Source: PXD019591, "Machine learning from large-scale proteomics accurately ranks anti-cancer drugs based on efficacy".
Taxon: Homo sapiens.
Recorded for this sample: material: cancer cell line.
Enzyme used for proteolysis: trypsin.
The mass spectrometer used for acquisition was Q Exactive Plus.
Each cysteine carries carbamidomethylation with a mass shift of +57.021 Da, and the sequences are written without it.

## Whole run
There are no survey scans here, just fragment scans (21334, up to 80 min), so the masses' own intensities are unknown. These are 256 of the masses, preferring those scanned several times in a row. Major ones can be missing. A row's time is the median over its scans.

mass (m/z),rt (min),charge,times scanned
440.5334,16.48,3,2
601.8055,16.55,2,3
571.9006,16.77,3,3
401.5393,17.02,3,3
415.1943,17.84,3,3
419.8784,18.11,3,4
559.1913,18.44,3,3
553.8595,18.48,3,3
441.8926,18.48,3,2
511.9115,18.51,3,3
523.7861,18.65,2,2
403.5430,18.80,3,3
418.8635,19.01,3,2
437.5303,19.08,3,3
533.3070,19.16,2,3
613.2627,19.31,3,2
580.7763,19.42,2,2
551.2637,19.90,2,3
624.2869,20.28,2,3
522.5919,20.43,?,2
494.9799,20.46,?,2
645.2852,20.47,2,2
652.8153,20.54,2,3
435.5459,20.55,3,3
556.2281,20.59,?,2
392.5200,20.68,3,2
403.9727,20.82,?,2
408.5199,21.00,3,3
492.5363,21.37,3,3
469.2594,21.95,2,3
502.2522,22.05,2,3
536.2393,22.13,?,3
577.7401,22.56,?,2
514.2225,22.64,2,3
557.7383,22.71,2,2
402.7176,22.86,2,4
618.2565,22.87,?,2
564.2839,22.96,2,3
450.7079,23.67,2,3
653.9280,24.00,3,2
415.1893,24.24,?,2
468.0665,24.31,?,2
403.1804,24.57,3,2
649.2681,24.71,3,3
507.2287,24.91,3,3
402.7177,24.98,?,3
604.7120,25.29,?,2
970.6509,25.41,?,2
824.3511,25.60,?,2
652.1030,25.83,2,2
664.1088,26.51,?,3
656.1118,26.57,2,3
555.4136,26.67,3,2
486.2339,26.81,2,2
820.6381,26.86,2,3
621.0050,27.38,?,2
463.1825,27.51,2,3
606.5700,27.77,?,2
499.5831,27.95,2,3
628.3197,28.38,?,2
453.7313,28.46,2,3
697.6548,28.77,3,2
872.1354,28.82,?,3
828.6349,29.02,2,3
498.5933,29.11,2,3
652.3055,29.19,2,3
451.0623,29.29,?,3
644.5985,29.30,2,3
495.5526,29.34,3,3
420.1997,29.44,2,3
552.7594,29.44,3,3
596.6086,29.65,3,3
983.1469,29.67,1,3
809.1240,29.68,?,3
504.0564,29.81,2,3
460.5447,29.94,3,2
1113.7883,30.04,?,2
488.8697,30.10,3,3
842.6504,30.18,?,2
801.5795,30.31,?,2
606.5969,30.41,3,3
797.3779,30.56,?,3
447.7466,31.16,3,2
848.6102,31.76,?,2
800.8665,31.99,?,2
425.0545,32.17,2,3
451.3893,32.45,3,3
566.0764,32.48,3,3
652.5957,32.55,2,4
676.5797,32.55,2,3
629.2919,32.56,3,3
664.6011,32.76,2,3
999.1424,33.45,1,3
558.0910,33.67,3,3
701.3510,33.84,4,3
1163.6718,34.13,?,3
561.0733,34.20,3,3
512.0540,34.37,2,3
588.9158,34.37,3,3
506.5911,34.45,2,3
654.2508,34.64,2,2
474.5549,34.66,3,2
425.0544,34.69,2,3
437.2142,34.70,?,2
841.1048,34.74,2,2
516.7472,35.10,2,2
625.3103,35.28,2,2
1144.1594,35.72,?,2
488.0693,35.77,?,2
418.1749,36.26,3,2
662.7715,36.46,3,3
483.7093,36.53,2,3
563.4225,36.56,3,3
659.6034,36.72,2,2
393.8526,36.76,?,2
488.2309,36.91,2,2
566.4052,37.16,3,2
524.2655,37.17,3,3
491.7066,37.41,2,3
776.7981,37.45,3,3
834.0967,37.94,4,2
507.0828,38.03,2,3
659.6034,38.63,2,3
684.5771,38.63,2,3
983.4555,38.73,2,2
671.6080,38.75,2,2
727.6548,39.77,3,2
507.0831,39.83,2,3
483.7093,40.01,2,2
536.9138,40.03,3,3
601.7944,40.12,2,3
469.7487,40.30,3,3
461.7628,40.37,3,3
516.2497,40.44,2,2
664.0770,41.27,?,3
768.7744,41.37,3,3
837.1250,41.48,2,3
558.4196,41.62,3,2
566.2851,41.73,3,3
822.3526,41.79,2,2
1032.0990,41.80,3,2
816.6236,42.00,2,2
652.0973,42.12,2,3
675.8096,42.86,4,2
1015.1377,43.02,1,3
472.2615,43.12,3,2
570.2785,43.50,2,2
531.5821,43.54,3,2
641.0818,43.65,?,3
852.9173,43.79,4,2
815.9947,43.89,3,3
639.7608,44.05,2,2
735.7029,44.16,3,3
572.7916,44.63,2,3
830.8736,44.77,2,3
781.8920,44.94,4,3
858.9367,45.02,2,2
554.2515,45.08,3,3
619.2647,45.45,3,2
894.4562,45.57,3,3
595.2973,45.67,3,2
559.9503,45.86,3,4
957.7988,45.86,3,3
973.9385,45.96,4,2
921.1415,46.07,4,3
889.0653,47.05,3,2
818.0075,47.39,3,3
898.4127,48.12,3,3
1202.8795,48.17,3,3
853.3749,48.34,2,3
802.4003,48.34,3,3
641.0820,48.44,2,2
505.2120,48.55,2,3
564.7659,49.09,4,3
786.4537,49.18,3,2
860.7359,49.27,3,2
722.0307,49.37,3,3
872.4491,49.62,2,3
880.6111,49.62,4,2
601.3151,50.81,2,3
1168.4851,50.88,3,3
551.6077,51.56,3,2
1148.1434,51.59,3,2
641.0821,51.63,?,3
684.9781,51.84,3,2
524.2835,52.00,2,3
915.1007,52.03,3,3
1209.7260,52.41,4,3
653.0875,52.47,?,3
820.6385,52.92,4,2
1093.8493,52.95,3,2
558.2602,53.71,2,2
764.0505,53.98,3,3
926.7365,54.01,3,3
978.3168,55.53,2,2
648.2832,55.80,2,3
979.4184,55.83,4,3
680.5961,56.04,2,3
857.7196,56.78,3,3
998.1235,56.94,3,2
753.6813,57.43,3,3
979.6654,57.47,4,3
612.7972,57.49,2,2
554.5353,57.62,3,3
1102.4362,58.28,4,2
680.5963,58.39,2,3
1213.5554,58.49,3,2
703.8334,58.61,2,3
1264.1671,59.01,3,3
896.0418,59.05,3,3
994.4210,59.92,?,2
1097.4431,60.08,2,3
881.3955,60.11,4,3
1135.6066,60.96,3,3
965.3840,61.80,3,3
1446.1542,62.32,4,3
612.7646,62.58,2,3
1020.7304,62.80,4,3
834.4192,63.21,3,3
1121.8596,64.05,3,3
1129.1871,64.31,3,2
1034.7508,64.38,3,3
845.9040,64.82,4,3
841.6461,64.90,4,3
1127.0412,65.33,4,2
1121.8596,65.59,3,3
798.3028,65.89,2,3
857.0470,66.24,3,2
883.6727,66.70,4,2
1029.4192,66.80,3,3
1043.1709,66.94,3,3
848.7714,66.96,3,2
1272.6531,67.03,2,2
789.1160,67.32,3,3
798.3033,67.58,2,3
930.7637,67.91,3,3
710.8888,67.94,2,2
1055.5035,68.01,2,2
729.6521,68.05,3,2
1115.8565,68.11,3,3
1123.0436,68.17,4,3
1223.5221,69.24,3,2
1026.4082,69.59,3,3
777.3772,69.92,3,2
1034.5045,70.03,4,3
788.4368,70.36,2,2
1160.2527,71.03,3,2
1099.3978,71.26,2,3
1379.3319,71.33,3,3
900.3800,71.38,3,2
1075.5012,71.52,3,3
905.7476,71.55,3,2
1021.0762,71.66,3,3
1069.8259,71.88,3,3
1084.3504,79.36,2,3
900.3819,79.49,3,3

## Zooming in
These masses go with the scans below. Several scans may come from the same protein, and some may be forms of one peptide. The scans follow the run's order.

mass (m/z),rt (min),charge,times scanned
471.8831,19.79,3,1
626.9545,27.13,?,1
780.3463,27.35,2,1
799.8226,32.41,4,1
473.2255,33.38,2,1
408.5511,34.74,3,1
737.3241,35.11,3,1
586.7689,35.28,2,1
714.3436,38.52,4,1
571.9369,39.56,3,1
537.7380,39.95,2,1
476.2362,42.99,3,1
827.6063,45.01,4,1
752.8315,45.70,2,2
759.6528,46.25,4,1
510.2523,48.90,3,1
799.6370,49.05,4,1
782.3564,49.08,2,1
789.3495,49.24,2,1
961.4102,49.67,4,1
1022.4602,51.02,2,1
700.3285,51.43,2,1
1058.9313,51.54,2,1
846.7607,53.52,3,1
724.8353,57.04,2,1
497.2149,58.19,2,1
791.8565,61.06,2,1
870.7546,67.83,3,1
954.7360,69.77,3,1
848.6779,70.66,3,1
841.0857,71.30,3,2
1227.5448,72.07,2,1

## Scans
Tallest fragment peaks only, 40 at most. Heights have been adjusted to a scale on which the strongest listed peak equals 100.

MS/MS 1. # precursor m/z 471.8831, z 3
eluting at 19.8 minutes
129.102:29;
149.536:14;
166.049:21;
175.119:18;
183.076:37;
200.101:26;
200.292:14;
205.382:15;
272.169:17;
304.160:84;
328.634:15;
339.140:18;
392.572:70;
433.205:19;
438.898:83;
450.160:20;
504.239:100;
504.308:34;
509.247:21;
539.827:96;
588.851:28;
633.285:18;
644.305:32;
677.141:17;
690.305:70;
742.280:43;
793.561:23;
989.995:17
Best match: SNHVASGAGEAEER - confident, 99%
From: Protein PML (PML, P29590)
Peaks accounted for: {"175.119": "y1", "304.160": "y2", "339.140": "b3", "433.205": "y3", "504.239": "y4", "509.247": "b5", "633.285": "y5", "690.305": "y6"}

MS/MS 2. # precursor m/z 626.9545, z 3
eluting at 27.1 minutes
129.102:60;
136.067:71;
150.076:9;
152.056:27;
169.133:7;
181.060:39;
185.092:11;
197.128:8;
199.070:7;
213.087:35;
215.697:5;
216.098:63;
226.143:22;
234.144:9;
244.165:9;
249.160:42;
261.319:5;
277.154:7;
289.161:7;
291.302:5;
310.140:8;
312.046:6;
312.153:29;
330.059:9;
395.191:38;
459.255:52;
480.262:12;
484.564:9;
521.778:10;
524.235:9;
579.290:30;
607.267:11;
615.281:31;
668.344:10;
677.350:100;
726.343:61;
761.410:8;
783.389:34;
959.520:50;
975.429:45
Best match: SQPDPVDT(ph)PTSSKPQSK - confident, 99%
From: Proliferation marker protein Ki-67 (MKI67, P46013)
Peaks accounted for: {"129.102": "y1-H2O", "169.133": "int PV-CO", "185.092": "int PD-CO", "197.128": "int PV", "199.070": "b2-NH3", "213.087": "int PD", "216.098": "b2", "234.144": "y2", "310.140": "int PDP", "312.153": "int DPV", "459.255": "y4", "480.262": "y9++", "521.778": "y10-H3PO4++", "524.235": "int PDPVD", "579.290": "y11-H3PO4++", "607.267": "b6-NH3", "677.350": "y13-H3PO4++", "726.343": "y13++", "761.410": "y7", "783.389": "y15-H3PO4++", "959.520": "y9"}

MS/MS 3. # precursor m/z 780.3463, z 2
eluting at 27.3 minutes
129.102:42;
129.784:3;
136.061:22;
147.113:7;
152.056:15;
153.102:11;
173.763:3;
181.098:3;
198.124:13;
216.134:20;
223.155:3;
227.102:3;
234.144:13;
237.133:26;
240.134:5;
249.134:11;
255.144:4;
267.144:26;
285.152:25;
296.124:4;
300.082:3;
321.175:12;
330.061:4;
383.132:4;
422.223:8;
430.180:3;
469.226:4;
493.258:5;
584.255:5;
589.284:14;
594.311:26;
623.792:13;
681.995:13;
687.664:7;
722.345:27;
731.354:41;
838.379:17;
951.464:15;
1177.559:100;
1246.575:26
Best match: KSS(ph)PELEDTATSSK - confident, 98%
From: Proliferation marker protein Ki-67 (MKI67, P46013)
Peaks accounted for: {"129.102": "y1-H2O", "147.113": "y1", "198.124": "b2-H2O", "216.134": "b2", "227.102": "int PE", "234.144": "y2", "285.152": "b3-H3PO4", "321.175": "y3", "383.132": "b3", "422.223": "y4", "469.226": "int PELE", "493.258": "y5", "584.255": "int PELED", "589.284": "y11++", "594.311": "y6", "623.792": "y12-H3PO4++", "731.354": "precursor-H3PO4++", "838.379": "y8", "951.464": "y9", "1177.559": "y11", "1246.575": "y12-H3PO4"}

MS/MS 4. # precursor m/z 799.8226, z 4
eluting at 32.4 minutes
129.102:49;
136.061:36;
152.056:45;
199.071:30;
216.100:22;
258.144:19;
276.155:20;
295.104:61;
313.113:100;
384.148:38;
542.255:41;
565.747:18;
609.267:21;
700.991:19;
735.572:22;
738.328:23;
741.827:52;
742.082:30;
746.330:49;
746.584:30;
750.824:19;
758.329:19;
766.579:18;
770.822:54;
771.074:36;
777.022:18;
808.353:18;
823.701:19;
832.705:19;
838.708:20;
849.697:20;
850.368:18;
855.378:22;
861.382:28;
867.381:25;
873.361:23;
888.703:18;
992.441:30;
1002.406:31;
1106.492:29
Best match: QSNASS(ph)DVEVEEKETS(ph)VSKEDTDHEEK - doubtful, 25%; else QSNAS(ph)SDVEVEEKETS(ph)VSKEDTDHEEK - doubtful, 20%; else QSNASS(ph)DVEVEEKET(ph)SVSKEDTDHEEK - doubtful, 15%; else QSNAS(ph)SDVEVEEKET(ph)SVSKEDTDHEEK - doubtful, 15%
From: PC4 and SFRS1-interacting protein (PSIP1, O75475), if the peptide is right
Fragments explained for the leading candidate: {"129.102": "y1-H2O", "199.071": "b2-NH3", "216.100": "b2", "258.144": "y2-H2O", "276.155": "y2", "313.113": "b3-NH3", "384.148": "b4-NH3", "542.255": "y4", "565.747": "y9++", "609.267": "y10++", "758.329": "y6", "808.353": "b15-H3PO4++", "873.361": "y7", "1002.406": "y8"}

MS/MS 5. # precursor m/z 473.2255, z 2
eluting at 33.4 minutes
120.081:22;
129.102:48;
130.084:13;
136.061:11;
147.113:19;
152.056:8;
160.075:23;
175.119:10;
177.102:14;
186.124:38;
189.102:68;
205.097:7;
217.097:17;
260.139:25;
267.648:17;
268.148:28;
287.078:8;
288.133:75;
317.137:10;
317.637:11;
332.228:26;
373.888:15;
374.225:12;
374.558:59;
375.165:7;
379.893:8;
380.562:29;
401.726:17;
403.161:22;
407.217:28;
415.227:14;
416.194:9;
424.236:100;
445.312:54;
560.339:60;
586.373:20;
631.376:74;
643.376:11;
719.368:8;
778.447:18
Best match: S(ph)FADIGKK - confident, 99%
From: Sodium bicarbonate cotransporter 3 (SLC4A7, Q9Y6M7) (or a close relative)
Peaks accounted for: {"120.081": "imm(F)", "129.102": "y1-H2O", "130.084": "y1-NH3", "147.113": "y1", "186.124": "int GK", "217.097": "b2-H3PO4", "287.078": "a2", "288.133": "b3-H3PO4", "332.228": "y3", "403.161": "b4-H3PO4", "424.236": "precursor-H3PO4++", "445.312": "y4", "560.339": "y5", "631.376": "y6", "778.447": "y7"}

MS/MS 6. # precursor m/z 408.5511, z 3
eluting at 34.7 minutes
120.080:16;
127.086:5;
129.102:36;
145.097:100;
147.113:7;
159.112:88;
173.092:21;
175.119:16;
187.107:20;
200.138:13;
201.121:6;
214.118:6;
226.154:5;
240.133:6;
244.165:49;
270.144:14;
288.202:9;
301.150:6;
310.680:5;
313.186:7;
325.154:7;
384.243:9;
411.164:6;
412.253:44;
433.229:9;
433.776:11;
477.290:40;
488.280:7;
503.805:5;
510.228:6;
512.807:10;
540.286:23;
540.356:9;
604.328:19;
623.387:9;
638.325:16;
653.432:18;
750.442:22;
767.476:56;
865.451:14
Best match: TASVNLKVS(ph)PK - confident, 99%
From: PC4 and SFRS1-interacting protein (PSIP1, O75475)
Peaks accounted for: {"129.102": "y1-H2O", "145.097": "a2", "147.113": "y1", "159.112": "int SV-CO", "173.092": "b2", "187.107": "int SV", "214.118": "int VN", "226.154": "y2-H2O", "244.165": "y2", "301.150": "int SVN", "313.186": "y3-H3PO4", "384.243": "y7-H3PO4++", "411.164": "y3", "412.253": "y4-H3PO4", "433.229": "y7++", "433.776": "y8-H3PO4++", "477.290": "y9-H3PO4++", "510.228": "y4", "512.807": "y10-H3PO4++", "638.325": "y5", "653.432": "y6-H3PO4", "767.476": "y7-H3PO4", "865.451": "y7"}

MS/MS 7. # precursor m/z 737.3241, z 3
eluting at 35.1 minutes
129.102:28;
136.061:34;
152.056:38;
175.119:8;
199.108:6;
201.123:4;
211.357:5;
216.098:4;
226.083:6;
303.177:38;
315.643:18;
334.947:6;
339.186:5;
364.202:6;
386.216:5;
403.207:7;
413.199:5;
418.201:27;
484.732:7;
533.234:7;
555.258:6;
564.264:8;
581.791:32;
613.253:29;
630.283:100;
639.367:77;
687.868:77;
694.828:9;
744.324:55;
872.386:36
Best match: KPMKTS(ph)PEMDIQNPDDGAR - leaning, 80%; else KPMKT(ph)SPEMDIQNPDDGAR - doubtful, 10%
From: Proliferation marker protein Ki-67 (MKI67, P46013)
Fragments explained for the leading candidate: {"175.119": "y1", "303.177": "y3", "315.643": "y6++", "339.186": "b3-H2O", "418.201": "y4", "484.732": "y9-NH3++", "533.234": "y5", "564.264": "b10-H3PO4++", "613.253": "b10++", "630.283": "y6", "744.324": "y7", "872.386": "y8"}

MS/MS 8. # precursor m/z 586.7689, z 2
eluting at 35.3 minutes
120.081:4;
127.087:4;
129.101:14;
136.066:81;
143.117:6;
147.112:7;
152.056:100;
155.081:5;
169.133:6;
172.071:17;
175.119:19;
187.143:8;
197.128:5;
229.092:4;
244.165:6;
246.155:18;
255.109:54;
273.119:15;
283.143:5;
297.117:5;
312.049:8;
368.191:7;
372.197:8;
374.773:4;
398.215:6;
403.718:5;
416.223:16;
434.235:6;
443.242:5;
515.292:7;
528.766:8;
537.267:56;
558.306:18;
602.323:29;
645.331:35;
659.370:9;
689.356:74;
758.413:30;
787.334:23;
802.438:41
Best match: NGTLSSVTS(ph)AR - tentative, 60%; else NGTLSSVT(ph)SAR - doubtful, 20%; else NGTLSS(ph)VTSAR - doubtful, 15%
From: Endothelial cell-selective adhesion molecule (ESAM, Q96AP7)
Fragments explained for the leading candidate: {"172.071": "b2", "175.119": "y1", "246.155": "y2", "255.109": "b3-H2O", "273.119": "b3", "368.191": "b4-H2O", "416.223": "y4-H3PO4", "515.292": "y5-H3PO4", "602.323": "y6-H3PO4", "689.356": "y7-H3PO4", "787.334": "y7", "802.438": "y8-H3PO4"}

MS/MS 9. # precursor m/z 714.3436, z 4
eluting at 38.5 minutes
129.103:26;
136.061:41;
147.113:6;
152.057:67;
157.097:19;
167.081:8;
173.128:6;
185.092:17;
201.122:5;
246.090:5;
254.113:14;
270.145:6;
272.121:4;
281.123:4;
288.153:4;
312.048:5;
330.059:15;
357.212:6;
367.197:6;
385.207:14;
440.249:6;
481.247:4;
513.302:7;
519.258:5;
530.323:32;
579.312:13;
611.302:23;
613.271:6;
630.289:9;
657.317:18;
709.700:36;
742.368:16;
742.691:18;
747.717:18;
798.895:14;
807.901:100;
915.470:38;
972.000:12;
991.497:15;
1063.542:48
Best match: PSSLMNPSLSKPNIS(ph)PSHSRPPGGSDK - fairly confident, 90%
From: Mediator of RNA polymerase II transcription subunit 1 (MED1, Q15648)
Peaks accounted for: {"129.103": "y1-H2O", "147.113": "y1", "157.097": "a2", "167.081": "b2-H2O", "173.128": "int SL-CO", "185.092": "b2", "201.122": "int SL", "246.090": "int MN", "254.113": "b3-H2O", "270.145": "int SSL-H2O", "272.121": "b3", "288.153": "int SSL", "357.212": "a4", "367.197": "b4-H2O", "385.207": "b4", "513.302": "int PSLSK", "519.258": "y10++", "611.302": "y12++", "613.271": "b6-NH3", "630.289": "b6", "657.317": "y7", "742.368": "y21+++", "807.901": "y16-H3PO4++", "915.470": "y18-H3PO4++", "972.000": "y19-H3PO4++"}

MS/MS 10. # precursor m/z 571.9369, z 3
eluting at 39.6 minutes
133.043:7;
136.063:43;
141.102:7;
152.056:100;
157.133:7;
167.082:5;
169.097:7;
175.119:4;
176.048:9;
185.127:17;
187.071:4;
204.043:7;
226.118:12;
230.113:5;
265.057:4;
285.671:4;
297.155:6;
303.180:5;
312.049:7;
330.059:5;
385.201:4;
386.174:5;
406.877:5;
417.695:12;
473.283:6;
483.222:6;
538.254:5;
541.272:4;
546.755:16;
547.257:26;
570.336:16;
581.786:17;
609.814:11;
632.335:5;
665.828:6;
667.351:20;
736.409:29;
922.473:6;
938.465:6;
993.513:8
Best match: GATPAPQAGEPS(ph)PGLGAR - confident, 99%
From: Reticulon-1 (RTN1, Q16799)
Peaks accounted for: {"175.119": "y1", "230.113": "b3", "285.671": "y6++", "297.155": "int APQ", "303.180": "y3", "417.695": "y8++", "473.283": "y5", "483.222": "int PQAGE", "570.336": "y6", "609.814": "y13-H3PO4++", "736.409": "y8-H3PO4", "922.473": "y10-H3PO4", "993.513": "y11-H3PO4"}

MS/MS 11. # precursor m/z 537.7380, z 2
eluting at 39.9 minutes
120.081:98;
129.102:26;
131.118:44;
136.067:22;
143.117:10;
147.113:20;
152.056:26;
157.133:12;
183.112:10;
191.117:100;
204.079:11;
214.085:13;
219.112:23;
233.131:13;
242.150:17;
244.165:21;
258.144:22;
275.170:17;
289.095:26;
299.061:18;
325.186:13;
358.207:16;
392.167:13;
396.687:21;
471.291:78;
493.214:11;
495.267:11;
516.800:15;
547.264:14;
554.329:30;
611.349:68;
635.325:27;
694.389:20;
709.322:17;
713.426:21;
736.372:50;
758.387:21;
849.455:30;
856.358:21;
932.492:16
Best match: AFM(ox)GT(ph)PVQK - confident, 99%
From: Proliferation marker protein Ki-67 (MKI67, P46013)
Peaks accounted for: {"120.081": "imm(F)", "129.102": "y1-H2O", "147.113": "y1", "191.117": "a2", "219.112": "b2", "258.144": "y2-NH3", "275.170": "y2", "325.186": "int PVQ", "471.291": "y4", "493.214": "y8-H2O++", "554.329": "y5-H3PO4", "611.349": "y6-H3PO4", "709.322": "y6", "758.387": "y7-H3PO4", "856.358": "y7"}

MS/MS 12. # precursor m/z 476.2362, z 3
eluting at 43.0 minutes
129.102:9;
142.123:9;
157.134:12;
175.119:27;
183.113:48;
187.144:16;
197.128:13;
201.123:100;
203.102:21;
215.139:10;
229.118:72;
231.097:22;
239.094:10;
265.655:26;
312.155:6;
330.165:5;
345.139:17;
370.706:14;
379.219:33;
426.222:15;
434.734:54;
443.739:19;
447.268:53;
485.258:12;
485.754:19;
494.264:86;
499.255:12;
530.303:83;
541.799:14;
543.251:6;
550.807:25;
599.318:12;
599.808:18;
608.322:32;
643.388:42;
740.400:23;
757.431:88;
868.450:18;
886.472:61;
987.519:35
Best match: LDLTENLT(ph)GSKR - confident, 98%
From: Proliferation marker protein Ki-67 (MKI67, P46013)
Peaks accounted for: {"175.119": "y1", "187.144": "int LT-CO", "197.128": "int LT-H2O", "201.123": "a2", "203.102": "int TE-CO", "215.139": "int LT", "229.118": "b2", "231.097": "int TE", "265.655": "y5-H3PO4++", "312.155": "int DLT-H2O", "330.165": "int DLT", "345.139": "int TEN", "379.219": "y7-H3PO4++", "443.739": "y8-H3PO4++", "447.268": "y4", "494.264": "y9-H3PO4++", "530.303": "y5-H3PO4", "543.251": "y9++", "550.807": "y10-H3PO4++", "608.322": "y11-H3PO4++", "643.388": "y6-H3PO4", "757.431": "y7-H3PO4", "886.472": "y8-H3PO4", "987.519": "y9-H3PO4"}

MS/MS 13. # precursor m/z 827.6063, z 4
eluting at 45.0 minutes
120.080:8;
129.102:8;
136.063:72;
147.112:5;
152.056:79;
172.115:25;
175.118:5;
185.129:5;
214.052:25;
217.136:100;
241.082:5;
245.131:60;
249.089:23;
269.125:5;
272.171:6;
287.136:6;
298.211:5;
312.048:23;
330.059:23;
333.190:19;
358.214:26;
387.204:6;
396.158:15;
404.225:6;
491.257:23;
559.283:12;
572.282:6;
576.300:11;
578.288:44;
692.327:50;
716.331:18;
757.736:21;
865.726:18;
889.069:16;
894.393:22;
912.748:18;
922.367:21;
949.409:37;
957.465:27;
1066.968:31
Best match: MLLAAGSAASGNNHRDDDTAS(ph)VTS(ph)LNSSATGR - doubtful, 15%; else MLLAAGSAASGNNHRDDDTASVT(ph)S(ph)LNSSATGR - doubtful, 15%; else MLLAAGSAASGNNHRDDDTAS(ph)VT(ph)SLNSSATGR - doubtful, 15%; else MLLAAGS(ph)AASGNNHRDDDTAS(ph)VTSLNSSATGR - doubtful, 5%
From: Transcription initiation factor TFIID subunit 1 (TAF1, P21675), if the peptide is right
Fragments explained for the leading candidate: {"175.118": "y1", "185.129": "int LA", "217.136": "a2", "245.131": "b2", "287.136": "int AAGS", "298.211": "int LLA", "333.190": "y3", "358.214": "b3", "387.204": "y4-NH3", "404.225": "y4", "491.257": "y5", "578.288": "y6", "692.327": "y7"}

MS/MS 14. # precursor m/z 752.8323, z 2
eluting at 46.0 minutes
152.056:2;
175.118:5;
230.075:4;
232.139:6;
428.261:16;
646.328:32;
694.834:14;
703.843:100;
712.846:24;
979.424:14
Best match: DNTFFRES(ph)PVGR - fairly confident, 85%
From: Periphilin-1 (PPHLN1, Q8NEY8)
Peaks accounted for: {"175.118": "y1", "230.075": "b2", "232.139": "y2", "428.261": "y4", "646.328": "y11-H3PO4++", "703.843": "precursor-H3PO4++", "979.424": "b8-H3PO4"}

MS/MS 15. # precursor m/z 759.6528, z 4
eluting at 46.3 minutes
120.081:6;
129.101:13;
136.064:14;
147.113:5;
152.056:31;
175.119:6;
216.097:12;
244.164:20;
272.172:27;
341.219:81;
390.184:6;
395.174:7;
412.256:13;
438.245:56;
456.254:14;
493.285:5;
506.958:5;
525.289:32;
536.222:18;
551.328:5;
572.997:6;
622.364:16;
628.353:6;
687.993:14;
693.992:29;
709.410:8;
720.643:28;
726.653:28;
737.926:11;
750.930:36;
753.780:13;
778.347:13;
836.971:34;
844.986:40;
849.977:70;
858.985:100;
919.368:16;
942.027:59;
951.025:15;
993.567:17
Best match: ALRPPHGPPRPGALTPTPSLSSQALPS(ph)PR - fairly confident, 90%
From: Endothelial cell-selective adhesion molecule (ESAM, Q96AP7)
Peaks accounted for: {"175.119": "y1", "216.097": "int SQ", "272.172": "y2", "438.245": "y4-H3PO4", "506.958": "b15+++", "536.222": "y4", "551.328": "y5-H3PO4", "572.997": "b17+++", "622.364": "y6-H3PO4", "709.410": "b14++", "750.930": "b15-H2O++", "849.977": "b17-H2O++", "858.985": "b17++", "942.027": "b19-H2O++", "951.025": "b19++"}

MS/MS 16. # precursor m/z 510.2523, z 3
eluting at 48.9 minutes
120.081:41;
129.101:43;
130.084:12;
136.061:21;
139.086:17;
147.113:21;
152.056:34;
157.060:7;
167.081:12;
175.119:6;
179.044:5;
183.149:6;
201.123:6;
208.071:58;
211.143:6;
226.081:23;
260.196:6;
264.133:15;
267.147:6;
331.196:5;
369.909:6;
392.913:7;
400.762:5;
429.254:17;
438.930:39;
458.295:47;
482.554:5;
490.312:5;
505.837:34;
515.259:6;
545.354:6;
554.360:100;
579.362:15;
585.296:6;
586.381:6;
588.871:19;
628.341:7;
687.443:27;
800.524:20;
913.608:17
Best match: S(ph)SS(ph)PPILTKPTLK - tentative, 55%; else SS(ph)S(ph)PPILTKPTLK - tentative, 40%
From: Histone acetyltransferase KAT6A (KAT6A, Q92794)
Fragments explained for the leading candidate: {"129.101": "y1-H2O", "130.084": "y1-NH3", "147.113": "y1", "157.060": "b2-H3PO4", "183.149": "int PI-CO", "211.143": "int PI", "260.196": "y2", "369.909": "y10+++", "400.762": "y7++", "458.295": "y4", "505.837": "y9++", "545.354": "y10-H2O++", "554.360": "y10++", "586.381": "y5", "588.871": "y11-H3PO4++", "687.443": "y6", "800.524": "y7", "913.608": "y8"}

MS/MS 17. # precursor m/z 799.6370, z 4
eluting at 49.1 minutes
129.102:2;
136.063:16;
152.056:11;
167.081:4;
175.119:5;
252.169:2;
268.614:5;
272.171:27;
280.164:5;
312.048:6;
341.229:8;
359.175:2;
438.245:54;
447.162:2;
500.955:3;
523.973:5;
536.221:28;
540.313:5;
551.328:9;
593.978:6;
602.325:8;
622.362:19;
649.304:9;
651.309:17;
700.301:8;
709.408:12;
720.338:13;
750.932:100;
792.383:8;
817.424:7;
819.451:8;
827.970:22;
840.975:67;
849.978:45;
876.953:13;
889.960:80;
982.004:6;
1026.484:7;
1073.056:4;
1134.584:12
Relative to scan 15, the neutral mass is about 159.94 Da heavier. The peaks in common include that scan's b14++, y1, y2 and y4.
Best match: ALRPPHGPPRPGALT(ph)PTPS(ph)LSSQALPS(ph)PR - tentative, 50%; else ALRPPHGPPRPGALT(ph)PTPSLS(ph)SQALPS(ph)PR - doubtful, 20%; else ALRPPHGPPRPGALT(ph)PTPSLSS(ph)QALPS(ph)PR - doubtful, 10%; else ALRPPHGPPRPGALTPT(ph)PS(ph)LSSQALPS(ph)PR - doubtful, 5%
From: Endothelial cell-selective adhesion molecule (ESAM, Q96AP7)
Fragments explained for the leading candidate: {"175.119": "y1", "268.614": "y4++", "272.171": "y2", "341.229": "b3", "438.245": "y4-H3PO4", "536.221": "y4", "540.313": "b10++", "551.328": "y5-H3PO4", "622.362": "y6-H3PO4", "649.304": "y5", "651.309": "y12-H3PO4++", "700.301": "y12++", "709.408": "b14++", "720.338": "y6", "750.932": "b15-H3PO4++", "849.978": "b17-H3PO4++", "889.960": "b17-H2O++", "982.004": "b19-H3PO4++"}

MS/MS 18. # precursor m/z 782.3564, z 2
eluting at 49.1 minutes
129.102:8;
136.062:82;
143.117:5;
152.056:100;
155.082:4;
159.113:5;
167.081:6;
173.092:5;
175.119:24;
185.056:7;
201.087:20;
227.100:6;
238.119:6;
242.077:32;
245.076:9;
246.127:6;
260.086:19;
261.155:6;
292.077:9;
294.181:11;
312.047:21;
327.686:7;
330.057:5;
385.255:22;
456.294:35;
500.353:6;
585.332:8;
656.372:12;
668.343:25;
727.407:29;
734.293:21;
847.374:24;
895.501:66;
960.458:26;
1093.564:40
Best match: DSGLES(ph)PAAAEAPLR - confident, 99%
From: Ubiquitin carboxyl-terminal hydrolase MINDY-2 (MINDY2, Q8NBR6)
Peaks accounted for: {"173.092": "int AE-CO", "175.119": "y1", "185.056": "b2-H2O", "201.087": "int AE", "242.077": "b3-H2O", "260.086": "b3", "385.255": "y3", "456.294": "y4", "585.332": "y5", "656.372": "y6", "727.407": "y7", "895.501": "y9", "1093.564": "y11-H3PO4"}

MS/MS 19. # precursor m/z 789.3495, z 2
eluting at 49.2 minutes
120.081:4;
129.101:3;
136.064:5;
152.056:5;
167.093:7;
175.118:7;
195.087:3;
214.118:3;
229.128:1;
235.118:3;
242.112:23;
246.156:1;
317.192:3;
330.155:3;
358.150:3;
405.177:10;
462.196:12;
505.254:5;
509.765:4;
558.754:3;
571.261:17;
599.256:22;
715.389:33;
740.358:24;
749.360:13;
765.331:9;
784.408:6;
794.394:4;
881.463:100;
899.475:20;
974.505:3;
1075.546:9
Best match: (ac)-AQYGHPS(ph)PLGMAAR - confident, 99%
From: Ubiquitin-associated and SH3 domain-containing protein B (UBASH3B, Q8TF42)
Peaks accounted for: {"167.093": "int GH-CO", "175.118": "y1", "195.087": "int GH", "214.118": "a2", "229.128": "y2-NH3", "235.118": "int HP", "242.112": "b2", "246.156": "y2", "317.192": "y3", "358.150": "int YGH", "405.177": "b3", "462.196": "b4", "505.254": "y5", "509.765": "y10-H3PO4++", "558.754": "y10++", "571.261": "a5", "599.256": "b5", "715.389": "y7", "740.358": "precursor-H3PO4++", "765.331": "b7-H3PO4", "784.408": "y8-H3PO4", "881.463": "y9-H3PO4", "1075.546": "y11-H3PO4"}

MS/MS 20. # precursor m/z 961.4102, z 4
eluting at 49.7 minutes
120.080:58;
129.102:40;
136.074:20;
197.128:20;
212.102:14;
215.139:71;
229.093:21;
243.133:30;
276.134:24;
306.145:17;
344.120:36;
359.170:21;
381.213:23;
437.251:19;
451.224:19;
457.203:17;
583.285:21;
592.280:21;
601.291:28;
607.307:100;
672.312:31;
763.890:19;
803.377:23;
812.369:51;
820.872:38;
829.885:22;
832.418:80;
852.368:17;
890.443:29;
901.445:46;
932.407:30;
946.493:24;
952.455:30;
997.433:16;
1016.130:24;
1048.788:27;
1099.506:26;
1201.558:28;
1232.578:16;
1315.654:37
Best match: ELFQT(ph)PGHTEESMTDDKITEVSCKS(ph)PQPESFK - leaning, 70%; else ELFQTPGHTEES(ph)MTDDKITEVSCKS(ph)PQPESFK - doubtful, 10%; else ELFQTPGHT(ph)EESMTDDKITEVSCKS(ph)PQPESFK - doubtful, 5%
From: Proliferation marker protein Ki-67 (MKI67, P46013)
Fragments explained for the leading candidate: {"120.080": "imm(F)", "129.102": "y1-H2O", "215.139": "a2", "243.133": "b2", "276.134": "int FQ", "381.213": "y3", "451.224": "y8-H3PO4++", "601.291": "b5-H3PO4", "607.307": "y5", "803.377": "y14-H3PO4++", "832.418": "y7", "852.368": "y14++", "901.445": "y8-H3PO4", "997.433": "y25+++", "1048.788": "y27+++"}

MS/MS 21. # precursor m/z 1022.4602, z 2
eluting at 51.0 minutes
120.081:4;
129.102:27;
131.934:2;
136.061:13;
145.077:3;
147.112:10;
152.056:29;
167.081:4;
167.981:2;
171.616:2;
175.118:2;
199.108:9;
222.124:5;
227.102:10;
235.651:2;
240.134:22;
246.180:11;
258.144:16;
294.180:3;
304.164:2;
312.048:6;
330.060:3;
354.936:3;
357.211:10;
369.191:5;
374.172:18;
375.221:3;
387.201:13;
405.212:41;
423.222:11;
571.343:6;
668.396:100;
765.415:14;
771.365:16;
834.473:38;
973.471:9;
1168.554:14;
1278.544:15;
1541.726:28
Best match: EKFPEFCSSPS(ph)PPVEVK - fairly confident, 95%
From: Integrator complex subunit 3 (INTS3, Q68E01)
Peaks accounted for: {"120.081": "imm(F)", "129.102": "y1-H2O", "147.112": "y1", "199.108": "int PE-CO", "227.102": "int PE", "240.134": "b2-H2O", "246.180": "y2", "258.144": "b2", "294.180": "int PPV", "357.211": "y3-H2O", "374.172": "int FPE", "375.221": "y3", "387.201": "b3-H2O", "405.212": "b3", "423.222": "int PPVE", "571.343": "y5", "668.396": "y6", "771.365": "y14-H3PO4++", "834.473": "y8-H3PO4", "973.471": "precursor-H3PO4++", "1168.554": "y11-H3PO4", "1278.544": "b11-H3PO4", "1541.726": "y14-H3PO4"}

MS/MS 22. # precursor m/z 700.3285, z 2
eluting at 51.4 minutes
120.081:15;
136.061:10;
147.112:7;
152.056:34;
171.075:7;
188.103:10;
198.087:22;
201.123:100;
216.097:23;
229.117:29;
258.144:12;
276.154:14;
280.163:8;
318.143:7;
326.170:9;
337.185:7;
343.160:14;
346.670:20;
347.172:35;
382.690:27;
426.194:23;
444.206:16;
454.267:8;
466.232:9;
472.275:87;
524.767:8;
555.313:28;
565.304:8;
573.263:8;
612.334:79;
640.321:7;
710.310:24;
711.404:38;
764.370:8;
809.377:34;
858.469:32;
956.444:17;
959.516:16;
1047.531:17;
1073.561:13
Best match: DINTFVGT(ph)PVEK - confident, 99%
From: Proliferation marker protein Ki-67 (MKI67, P46013)
Peaks accounted for: {"120.081": "imm(F)", "147.112": "y1", "188.103": "int NT-CO", "198.087": "int NT-H2O", "201.123": "a2", "216.097": "int NT", "229.117": "b2", "258.144": "y2-H2O", "276.154": "y2", "326.170": "int PVE", "343.160": "b3", "426.194": "b4-H2O", "444.206": "b4", "454.267": "y4-H2O", "472.275": "y4", "555.313": "y5-H3PO4", "573.263": "b5-H2O", "612.334": "y6-H3PO4", "710.310": "y6", "711.404": "y7-H3PO4", "809.377": "y7", "858.469": "y8-H3PO4", "956.444": "y8", "959.516": "y9-H3PO4", "1073.561": "y10-H3PO4"}

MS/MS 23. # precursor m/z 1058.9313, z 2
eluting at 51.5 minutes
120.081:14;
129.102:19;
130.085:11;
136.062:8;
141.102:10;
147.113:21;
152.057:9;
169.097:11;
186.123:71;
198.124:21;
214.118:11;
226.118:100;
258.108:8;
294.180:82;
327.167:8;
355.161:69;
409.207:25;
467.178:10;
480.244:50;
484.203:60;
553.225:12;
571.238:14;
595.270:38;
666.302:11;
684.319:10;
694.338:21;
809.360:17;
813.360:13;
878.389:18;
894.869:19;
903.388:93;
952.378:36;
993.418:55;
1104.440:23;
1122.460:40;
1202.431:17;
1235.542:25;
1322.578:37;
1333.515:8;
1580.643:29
Best match: NVPQEESLEDS(ph)DVDADFK - confident, 99%
From: Importin subunit alpha-4 (KPNA3, O00505)
Peaks accounted for: {"120.081": "imm(F)", "129.102": "y1-H2O", "130.085": "y1-NH3", "147.113": "y1", "186.123": "a2", "198.124": "int PQ-CO", "214.118": "b2", "226.118": "int PQ", "258.108": "int QE", "294.180": "y2", "355.161": "int PQE", "409.207": "y3", "480.244": "y4", "484.203": "int PQEE", "571.238": "int PQEES", "595.270": "y5", "684.319": "int PQEESL", "694.338": "y6", "809.360": "y7", "878.389": "y8-H3PO4", "903.388": "y16-H3PO4++", "952.378": "y16++", "993.418": "y9-H3PO4", "1122.460": "y10-H3PO4", "1202.431": "y10-H2O", "1235.542": "y11-H3PO4", "1322.578": "y12-H3PO4", "1333.515": "y11", "1580.643": "y14-H3PO4"}

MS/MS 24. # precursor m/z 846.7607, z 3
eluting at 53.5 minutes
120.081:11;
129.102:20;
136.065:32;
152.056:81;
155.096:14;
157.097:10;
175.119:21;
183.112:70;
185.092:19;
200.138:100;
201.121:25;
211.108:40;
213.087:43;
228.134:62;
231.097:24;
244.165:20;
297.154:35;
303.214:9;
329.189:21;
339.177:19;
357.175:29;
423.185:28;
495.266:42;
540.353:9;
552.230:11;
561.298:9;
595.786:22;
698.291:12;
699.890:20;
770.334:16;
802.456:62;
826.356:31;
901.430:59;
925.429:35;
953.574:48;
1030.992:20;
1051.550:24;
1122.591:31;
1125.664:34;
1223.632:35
Best match: QVETEEAGVVTTATASVNLKVS(ph)PK - fairly confident, 90%
From: PC4 and SFRS1-interacting protein (PSIP1, O75475)
Peaks accounted for: {"129.102": "y1-H2O", "157.097": "y3-H3PO4++", "183.112": "int VT-H2O", "200.138": "a2", "201.121": "int VT", "211.108": "b2-NH3", "213.087": "int ET-H2O", "228.134": "b2", "231.097": "int ET", "244.165": "y2", "357.175": "b3", "540.353": "y5-H3PO4", "698.291": "b6-H2O", "826.356": "b8-H2O", "925.429": "b9-H2O", "953.574": "y9-H3PO4", "1051.550": "y9", "1122.591": "y10", "1125.664": "y11-H3PO4", "1223.632": "y11"}

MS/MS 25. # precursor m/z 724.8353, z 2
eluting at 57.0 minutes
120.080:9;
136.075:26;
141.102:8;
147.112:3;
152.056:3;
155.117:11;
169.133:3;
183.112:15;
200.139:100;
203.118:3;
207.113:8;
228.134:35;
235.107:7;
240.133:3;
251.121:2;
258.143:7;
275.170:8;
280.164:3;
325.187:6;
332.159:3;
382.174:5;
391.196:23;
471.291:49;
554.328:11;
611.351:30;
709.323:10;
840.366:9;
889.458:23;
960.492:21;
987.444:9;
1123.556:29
Compared with scan 11, the neutral mass is about 374.19 Da heavier. Recurring here: scan 11's y1, y2, y4 and y6.
Best match: NIYAFMGT(ph)PVQK - confident, 99%
From: Proliferation marker protein Ki-67 (MKI67, P46013)
Peaks accounted for: {"120.080": "imm(F)", "136.075": "imm(Y)", "147.112": "y1", "200.139": "a2", "207.113": "int YA-CO", "228.134": "b2", "235.107": "int YA", "258.143": "y2-NH3", "275.170": "y2", "325.187": "int PVQ", "382.174": "int YAF", "391.196": "b3", "471.291": "y4", "554.328": "y5-H3PO4", "611.351": "y6-H3PO4", "709.323": "y6", "840.366": "y7", "889.458": "y8-H3PO4", "960.492": "y9-H3PO4", "1123.556": "y10-H3PO4"}

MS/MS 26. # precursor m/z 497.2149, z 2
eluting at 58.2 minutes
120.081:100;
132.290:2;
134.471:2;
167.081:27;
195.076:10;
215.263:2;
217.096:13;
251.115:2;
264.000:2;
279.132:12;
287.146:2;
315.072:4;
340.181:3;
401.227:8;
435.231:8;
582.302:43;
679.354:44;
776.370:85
Best match: FS(ph)PFRPY - confident, 99%
From: Serine/arginine-rich splicing factor 9 (SRSF9, Q13242)
Peaks accounted for: {"120.081": "imm(F)", "217.096": "b2-H3PO4", "279.132": "y2", "315.072": "b2", "340.181": "y5++", "401.227": "int PFR", "435.231": "y3", "582.302": "y4", "679.354": "y5"}

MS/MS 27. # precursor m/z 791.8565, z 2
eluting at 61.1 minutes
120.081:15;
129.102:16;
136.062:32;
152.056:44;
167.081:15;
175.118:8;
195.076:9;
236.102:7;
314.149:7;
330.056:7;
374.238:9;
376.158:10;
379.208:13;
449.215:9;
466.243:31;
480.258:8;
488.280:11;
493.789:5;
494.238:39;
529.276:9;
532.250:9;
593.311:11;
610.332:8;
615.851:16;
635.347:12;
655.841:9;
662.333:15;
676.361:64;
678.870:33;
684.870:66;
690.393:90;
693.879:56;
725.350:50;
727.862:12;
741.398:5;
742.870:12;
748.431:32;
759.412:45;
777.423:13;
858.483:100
Best match: SS(ph)PFKVS(ph)PLTFGR - tentative, 60%; else S(ph)SPFKVS(ph)PLTFGR - doubtful, 35%
From: Caveolae-associated protein 2 (CAVIN2, O95810)
Fragments explained for the leading candidate: {"120.081": "imm(F)", "175.118": "y1", "379.208": "y3", "480.258": "y4", "493.789": "y9-H3PO4++", "529.276": "b5-H3PO4", "615.851": "y11-H3PO4++", "655.841": "y11-H2O++", "690.393": "y6", "742.870": "precursor-H3PO4++", "759.412": "y7-H3PO4", "858.483": "y8-H3PO4"}

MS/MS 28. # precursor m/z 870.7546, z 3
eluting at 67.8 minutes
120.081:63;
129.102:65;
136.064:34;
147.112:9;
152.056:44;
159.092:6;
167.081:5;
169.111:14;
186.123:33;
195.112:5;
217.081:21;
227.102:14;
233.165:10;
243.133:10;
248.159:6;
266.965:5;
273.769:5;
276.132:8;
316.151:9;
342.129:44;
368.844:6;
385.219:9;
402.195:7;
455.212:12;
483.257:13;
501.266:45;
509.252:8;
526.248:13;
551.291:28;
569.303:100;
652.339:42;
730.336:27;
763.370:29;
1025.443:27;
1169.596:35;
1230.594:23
Best match: GKSEVPEDLAGFIELFQT(ph)PSHTK - fairly confident, 90%; else GKSEVPEDLAGFIELFQTPS(ph)HTK - doubtful, 5%
From: Proliferation marker protein Ki-67 (MKI67, P46013)
Fragments explained for the leading candidate: {"120.081": "imm(F)", "129.102": "y1-H2O", "147.112": "y1", "186.123": "b2", "217.081": "int SE", "227.102": "int PE", "243.133": "int IE", "248.159": "y2", "276.132": "int FQ", "316.151": "int SEV", "342.129": "int PED", "385.219": "y3", "402.195": "b4", "455.212": "int EVPE", "483.257": "b5-H2O", "501.266": "b5", "526.248": "int PEDLA", "551.291": "y5-H2O", "569.303": "y5", "652.339": "y6-H3PO4", "1025.443": "y8", "1169.596": "y10-H3PO4", "1230.594": "b12"}

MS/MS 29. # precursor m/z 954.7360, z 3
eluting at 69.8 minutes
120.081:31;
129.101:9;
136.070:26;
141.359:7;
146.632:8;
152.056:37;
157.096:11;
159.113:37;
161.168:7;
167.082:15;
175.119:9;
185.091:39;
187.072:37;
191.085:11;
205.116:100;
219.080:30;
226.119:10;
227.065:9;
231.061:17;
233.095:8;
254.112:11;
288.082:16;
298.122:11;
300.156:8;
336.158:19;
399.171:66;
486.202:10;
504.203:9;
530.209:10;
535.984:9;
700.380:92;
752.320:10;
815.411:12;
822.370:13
Best match: DDGELGGNFLHSFQNDNYSPSMTMSV - tentative, 60%
From: Single-stranded DNA-binding protein 3 (SSBP3, Q9BWW4), if the peptide is right
Peaks accounted for: {"120.081": "imm(F)", "205.116": "y2", "231.061": "b2", "288.082": "b3", "300.156": "int GEL", "336.158": "y3", "530.209": "b5", "752.320": "y7"}

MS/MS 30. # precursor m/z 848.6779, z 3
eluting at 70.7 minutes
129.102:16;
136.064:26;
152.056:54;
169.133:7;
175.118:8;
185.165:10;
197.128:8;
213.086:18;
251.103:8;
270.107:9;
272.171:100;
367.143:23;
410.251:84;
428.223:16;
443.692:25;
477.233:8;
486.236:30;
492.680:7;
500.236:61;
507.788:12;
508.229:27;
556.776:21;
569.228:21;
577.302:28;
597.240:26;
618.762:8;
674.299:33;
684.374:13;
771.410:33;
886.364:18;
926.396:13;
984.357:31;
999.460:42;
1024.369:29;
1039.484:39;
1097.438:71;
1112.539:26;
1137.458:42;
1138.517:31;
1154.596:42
Best match: no confident match

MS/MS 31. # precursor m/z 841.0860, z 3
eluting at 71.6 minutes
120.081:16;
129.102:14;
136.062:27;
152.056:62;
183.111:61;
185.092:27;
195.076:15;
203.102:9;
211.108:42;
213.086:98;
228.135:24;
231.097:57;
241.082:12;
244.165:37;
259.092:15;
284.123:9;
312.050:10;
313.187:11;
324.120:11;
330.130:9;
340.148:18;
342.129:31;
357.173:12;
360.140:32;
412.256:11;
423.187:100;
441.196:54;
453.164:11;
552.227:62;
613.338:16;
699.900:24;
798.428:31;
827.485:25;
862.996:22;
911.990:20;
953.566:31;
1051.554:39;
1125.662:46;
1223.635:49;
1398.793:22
Compared with scan 24, the neutral mass is about 17.02 Da lighter. Shared peaks include that scan's y2, y9 and y11. Moved by the same mass: that scan's b2 to 211.108, b3 to 340.148.
Best match: (pyro)-QVETEEAGVVTTATASVNLKVS(ph)PK - confident, 99%
From: PC4 and SFRS1-interacting protein (PSIP1, O75475)
Peaks accounted for: {"129.102": "y1-H2O", "183.111": "a2", "185.092": "int TT-H2O", "203.102": "int TT", "211.108": "b2", "213.086": "int ET-H2O", "228.135": "int NL", "231.097": "int ET", "241.082": "int EE-H2O", "244.165": "y2", "259.092": "int EE", "313.187": "y3-H3PO4", "330.130": "int EEA", "340.148": "b3", "342.129": "int ETE-H2O", "360.140": "int ETE", "412.256": "y4-H3PO4", "423.187": "b4-H2O", "441.196": "b4", "552.227": "b5-H2O", "699.900": "y14-H3PO4++", "798.428": "y15++", "827.485": "y17-H3PO4++", "862.996": "y18-H3PO4++", "911.990": "y18++", "953.566": "y9-H3PO4", "1051.554": "y9", "1125.662": "y11-H3PO4", "1223.635": "y11", "1398.793": "y14-H3PO4"}

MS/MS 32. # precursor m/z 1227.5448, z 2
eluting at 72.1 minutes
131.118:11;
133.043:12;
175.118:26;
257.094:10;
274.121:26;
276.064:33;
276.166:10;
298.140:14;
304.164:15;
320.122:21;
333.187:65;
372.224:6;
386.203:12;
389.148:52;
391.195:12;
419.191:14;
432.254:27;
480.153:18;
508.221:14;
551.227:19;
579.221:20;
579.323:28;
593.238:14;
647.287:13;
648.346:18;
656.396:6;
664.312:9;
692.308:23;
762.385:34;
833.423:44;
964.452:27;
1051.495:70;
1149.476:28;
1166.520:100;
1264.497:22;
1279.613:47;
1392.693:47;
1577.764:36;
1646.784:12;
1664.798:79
Best match: LCDFGVSGQLIDSMANS(ph)FVGTR - confident, 99%
From: Dual specificity mitogen-activated protein kinase kinase 1 (MAP2K1, Q02750) (or a close relative)
Peaks accounted for: {"133.043": "imm(C(cam))", "175.118": "y1", "274.121": "b2", "276.064": "int CD", "276.166": "y2", "304.164": "int FGV", "320.122": "int DFG", "333.187": "y3", "386.203": "int SGQL", "389.148": "b3", "391.195": "int FGVS", "419.191": "int DFGV", "432.254": "y4", "480.153": "int CDFG", "579.323": "y5", "593.238": "b5", "648.346": "y6-H3PO4", "664.312": "a6", "692.308": "b6", "762.385": "y7-H3PO4", "833.423": "y8-H3PO4", "1051.495": "y10-H3PO4", "1149.476": "y10", "1166.520": "y11-H3PO4", "1264.497": "y11", "1279.613": "y12-H3PO4", "1392.693": "y13-H3PO4", "1577.764": "y15-H3PO4", "1664.798": "y16-H3PO4"}

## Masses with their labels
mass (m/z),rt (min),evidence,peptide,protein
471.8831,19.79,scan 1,SNHVASGAGEAEER,PML
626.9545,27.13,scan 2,SQPDPVDT(ph)PTSSKPQSK,MKI67
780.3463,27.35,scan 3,KSS(ph)PELEDTATSSK,MKI67
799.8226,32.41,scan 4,QSNASS(ph)DVEVEEKETS(ph)VSKEDTDHEEK (only a guess),"PSIP1, if the peptide is right"
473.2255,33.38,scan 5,S(ph)FADIGKK,SLC4A7 (or a close relative)
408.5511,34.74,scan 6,TASVNLKVS(ph)PK,PSIP1
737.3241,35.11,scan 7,KPMKTS(ph)PEMDIQNPDDGAR (site uncertain),MKI67
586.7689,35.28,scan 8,NGTLSSVTS(ph)AR (site uncertain),ESAM
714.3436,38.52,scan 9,PSSLMNPSLSKPNIS(ph)PSHSRPPGGSDK,MED1
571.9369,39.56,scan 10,GATPAPQAGEPS(ph)PGLGAR,RTN1
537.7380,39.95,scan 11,AFM(ox)GT(ph)PVQK,MKI67
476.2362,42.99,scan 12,LDLTENLT(ph)GSKR,MKI67
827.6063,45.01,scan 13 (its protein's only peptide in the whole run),MLLAAGSAASGNNHRDDDTAS(ph)VTS(ph)LNSSATGR (only a guess),"TAF1, if the peptide is right (rests on one peptide)"
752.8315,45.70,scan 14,DNTFFRES(ph)PVGR,PPHLN1
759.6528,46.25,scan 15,ALRPPHGPPRPGALTPTPSLSSQALPS(ph)PR,ESAM
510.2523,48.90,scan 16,S(ph)SS(ph)PPILTKPTLK (site uncertain),KAT6A
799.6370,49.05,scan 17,ALRPPHGPPRPGALT(ph)PTPS(ph)LSSQALPS(ph)PR (site uncertain),ESAM
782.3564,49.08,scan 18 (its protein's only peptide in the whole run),DSGLES(ph)PAAAEAPLR,MINDY2 (rests on one peptide)
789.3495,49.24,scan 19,(ac)-AQYGHPS(ph)PLGMAAR,UBASH3B
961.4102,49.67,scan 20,ELFQT(ph)PGHTEESMTDDKITEVSCKS(ph)PQPESFK (site uncertain),MKI67
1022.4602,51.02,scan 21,EKFPEFCSSPS(ph)PPVEVK,INTS3
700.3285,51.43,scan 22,DINTFVGT(ph)PVEK,MKI67
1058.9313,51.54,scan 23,NVPQEESLEDS(ph)DVDADFK,KPNA3
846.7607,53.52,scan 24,QVETEEAGVVTTATASVNLKVS(ph)PK,PSIP1
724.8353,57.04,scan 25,NIYAFMGT(ph)PVQK,MKI67
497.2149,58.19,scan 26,FS(ph)PFRPY,SRSF9
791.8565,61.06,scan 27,SS(ph)PFKVS(ph)PLTFGR (site uncertain),CAVIN2
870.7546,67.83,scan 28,GKSEVPEDLAGFIELFQT(ph)PSHTK (site uncertain),MKI67
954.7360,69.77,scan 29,DDGELGGNFLHSFQNDNYSPSMTMSV (uncertain),"SSBP3, if the peptide is right"
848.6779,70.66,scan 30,unknown,-
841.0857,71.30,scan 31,(pyro)-QVETEEAGVVTTATASVNLKVS(ph)PK,PSIP1
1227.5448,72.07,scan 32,LCDFGVSGQLIDSMANS(ph)FVGTR,MAP2K1 (or a close relative)

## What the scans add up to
- Scans 2, 3, 7, 11, 12, 20, 22, 25 and 28: 9 peptides of Proliferation marker protein Ki-67 (MKI67, P46013). These scans cover residues 1189-1197, 1320-1331, 1496-1512, 1550-1561, 1702-1724, 1916-1927, 2442-2473, 2826-2839 and 3123-3141 of its 3256 residues.
- Scans 6, 24 and 31: 2 peptides of PC4 and SFRS1-interacting protein (PSIP1, O75475). These scans cover residues 156-179 of its 530 residues. Scan 4 may belong here too.
- Scans 8, 15 and 17: 2 peptides of Endothelial cell-selective adhesion molecule (ESAM, Q96AP7). These scans cover residues 307-346 of its 390 residues.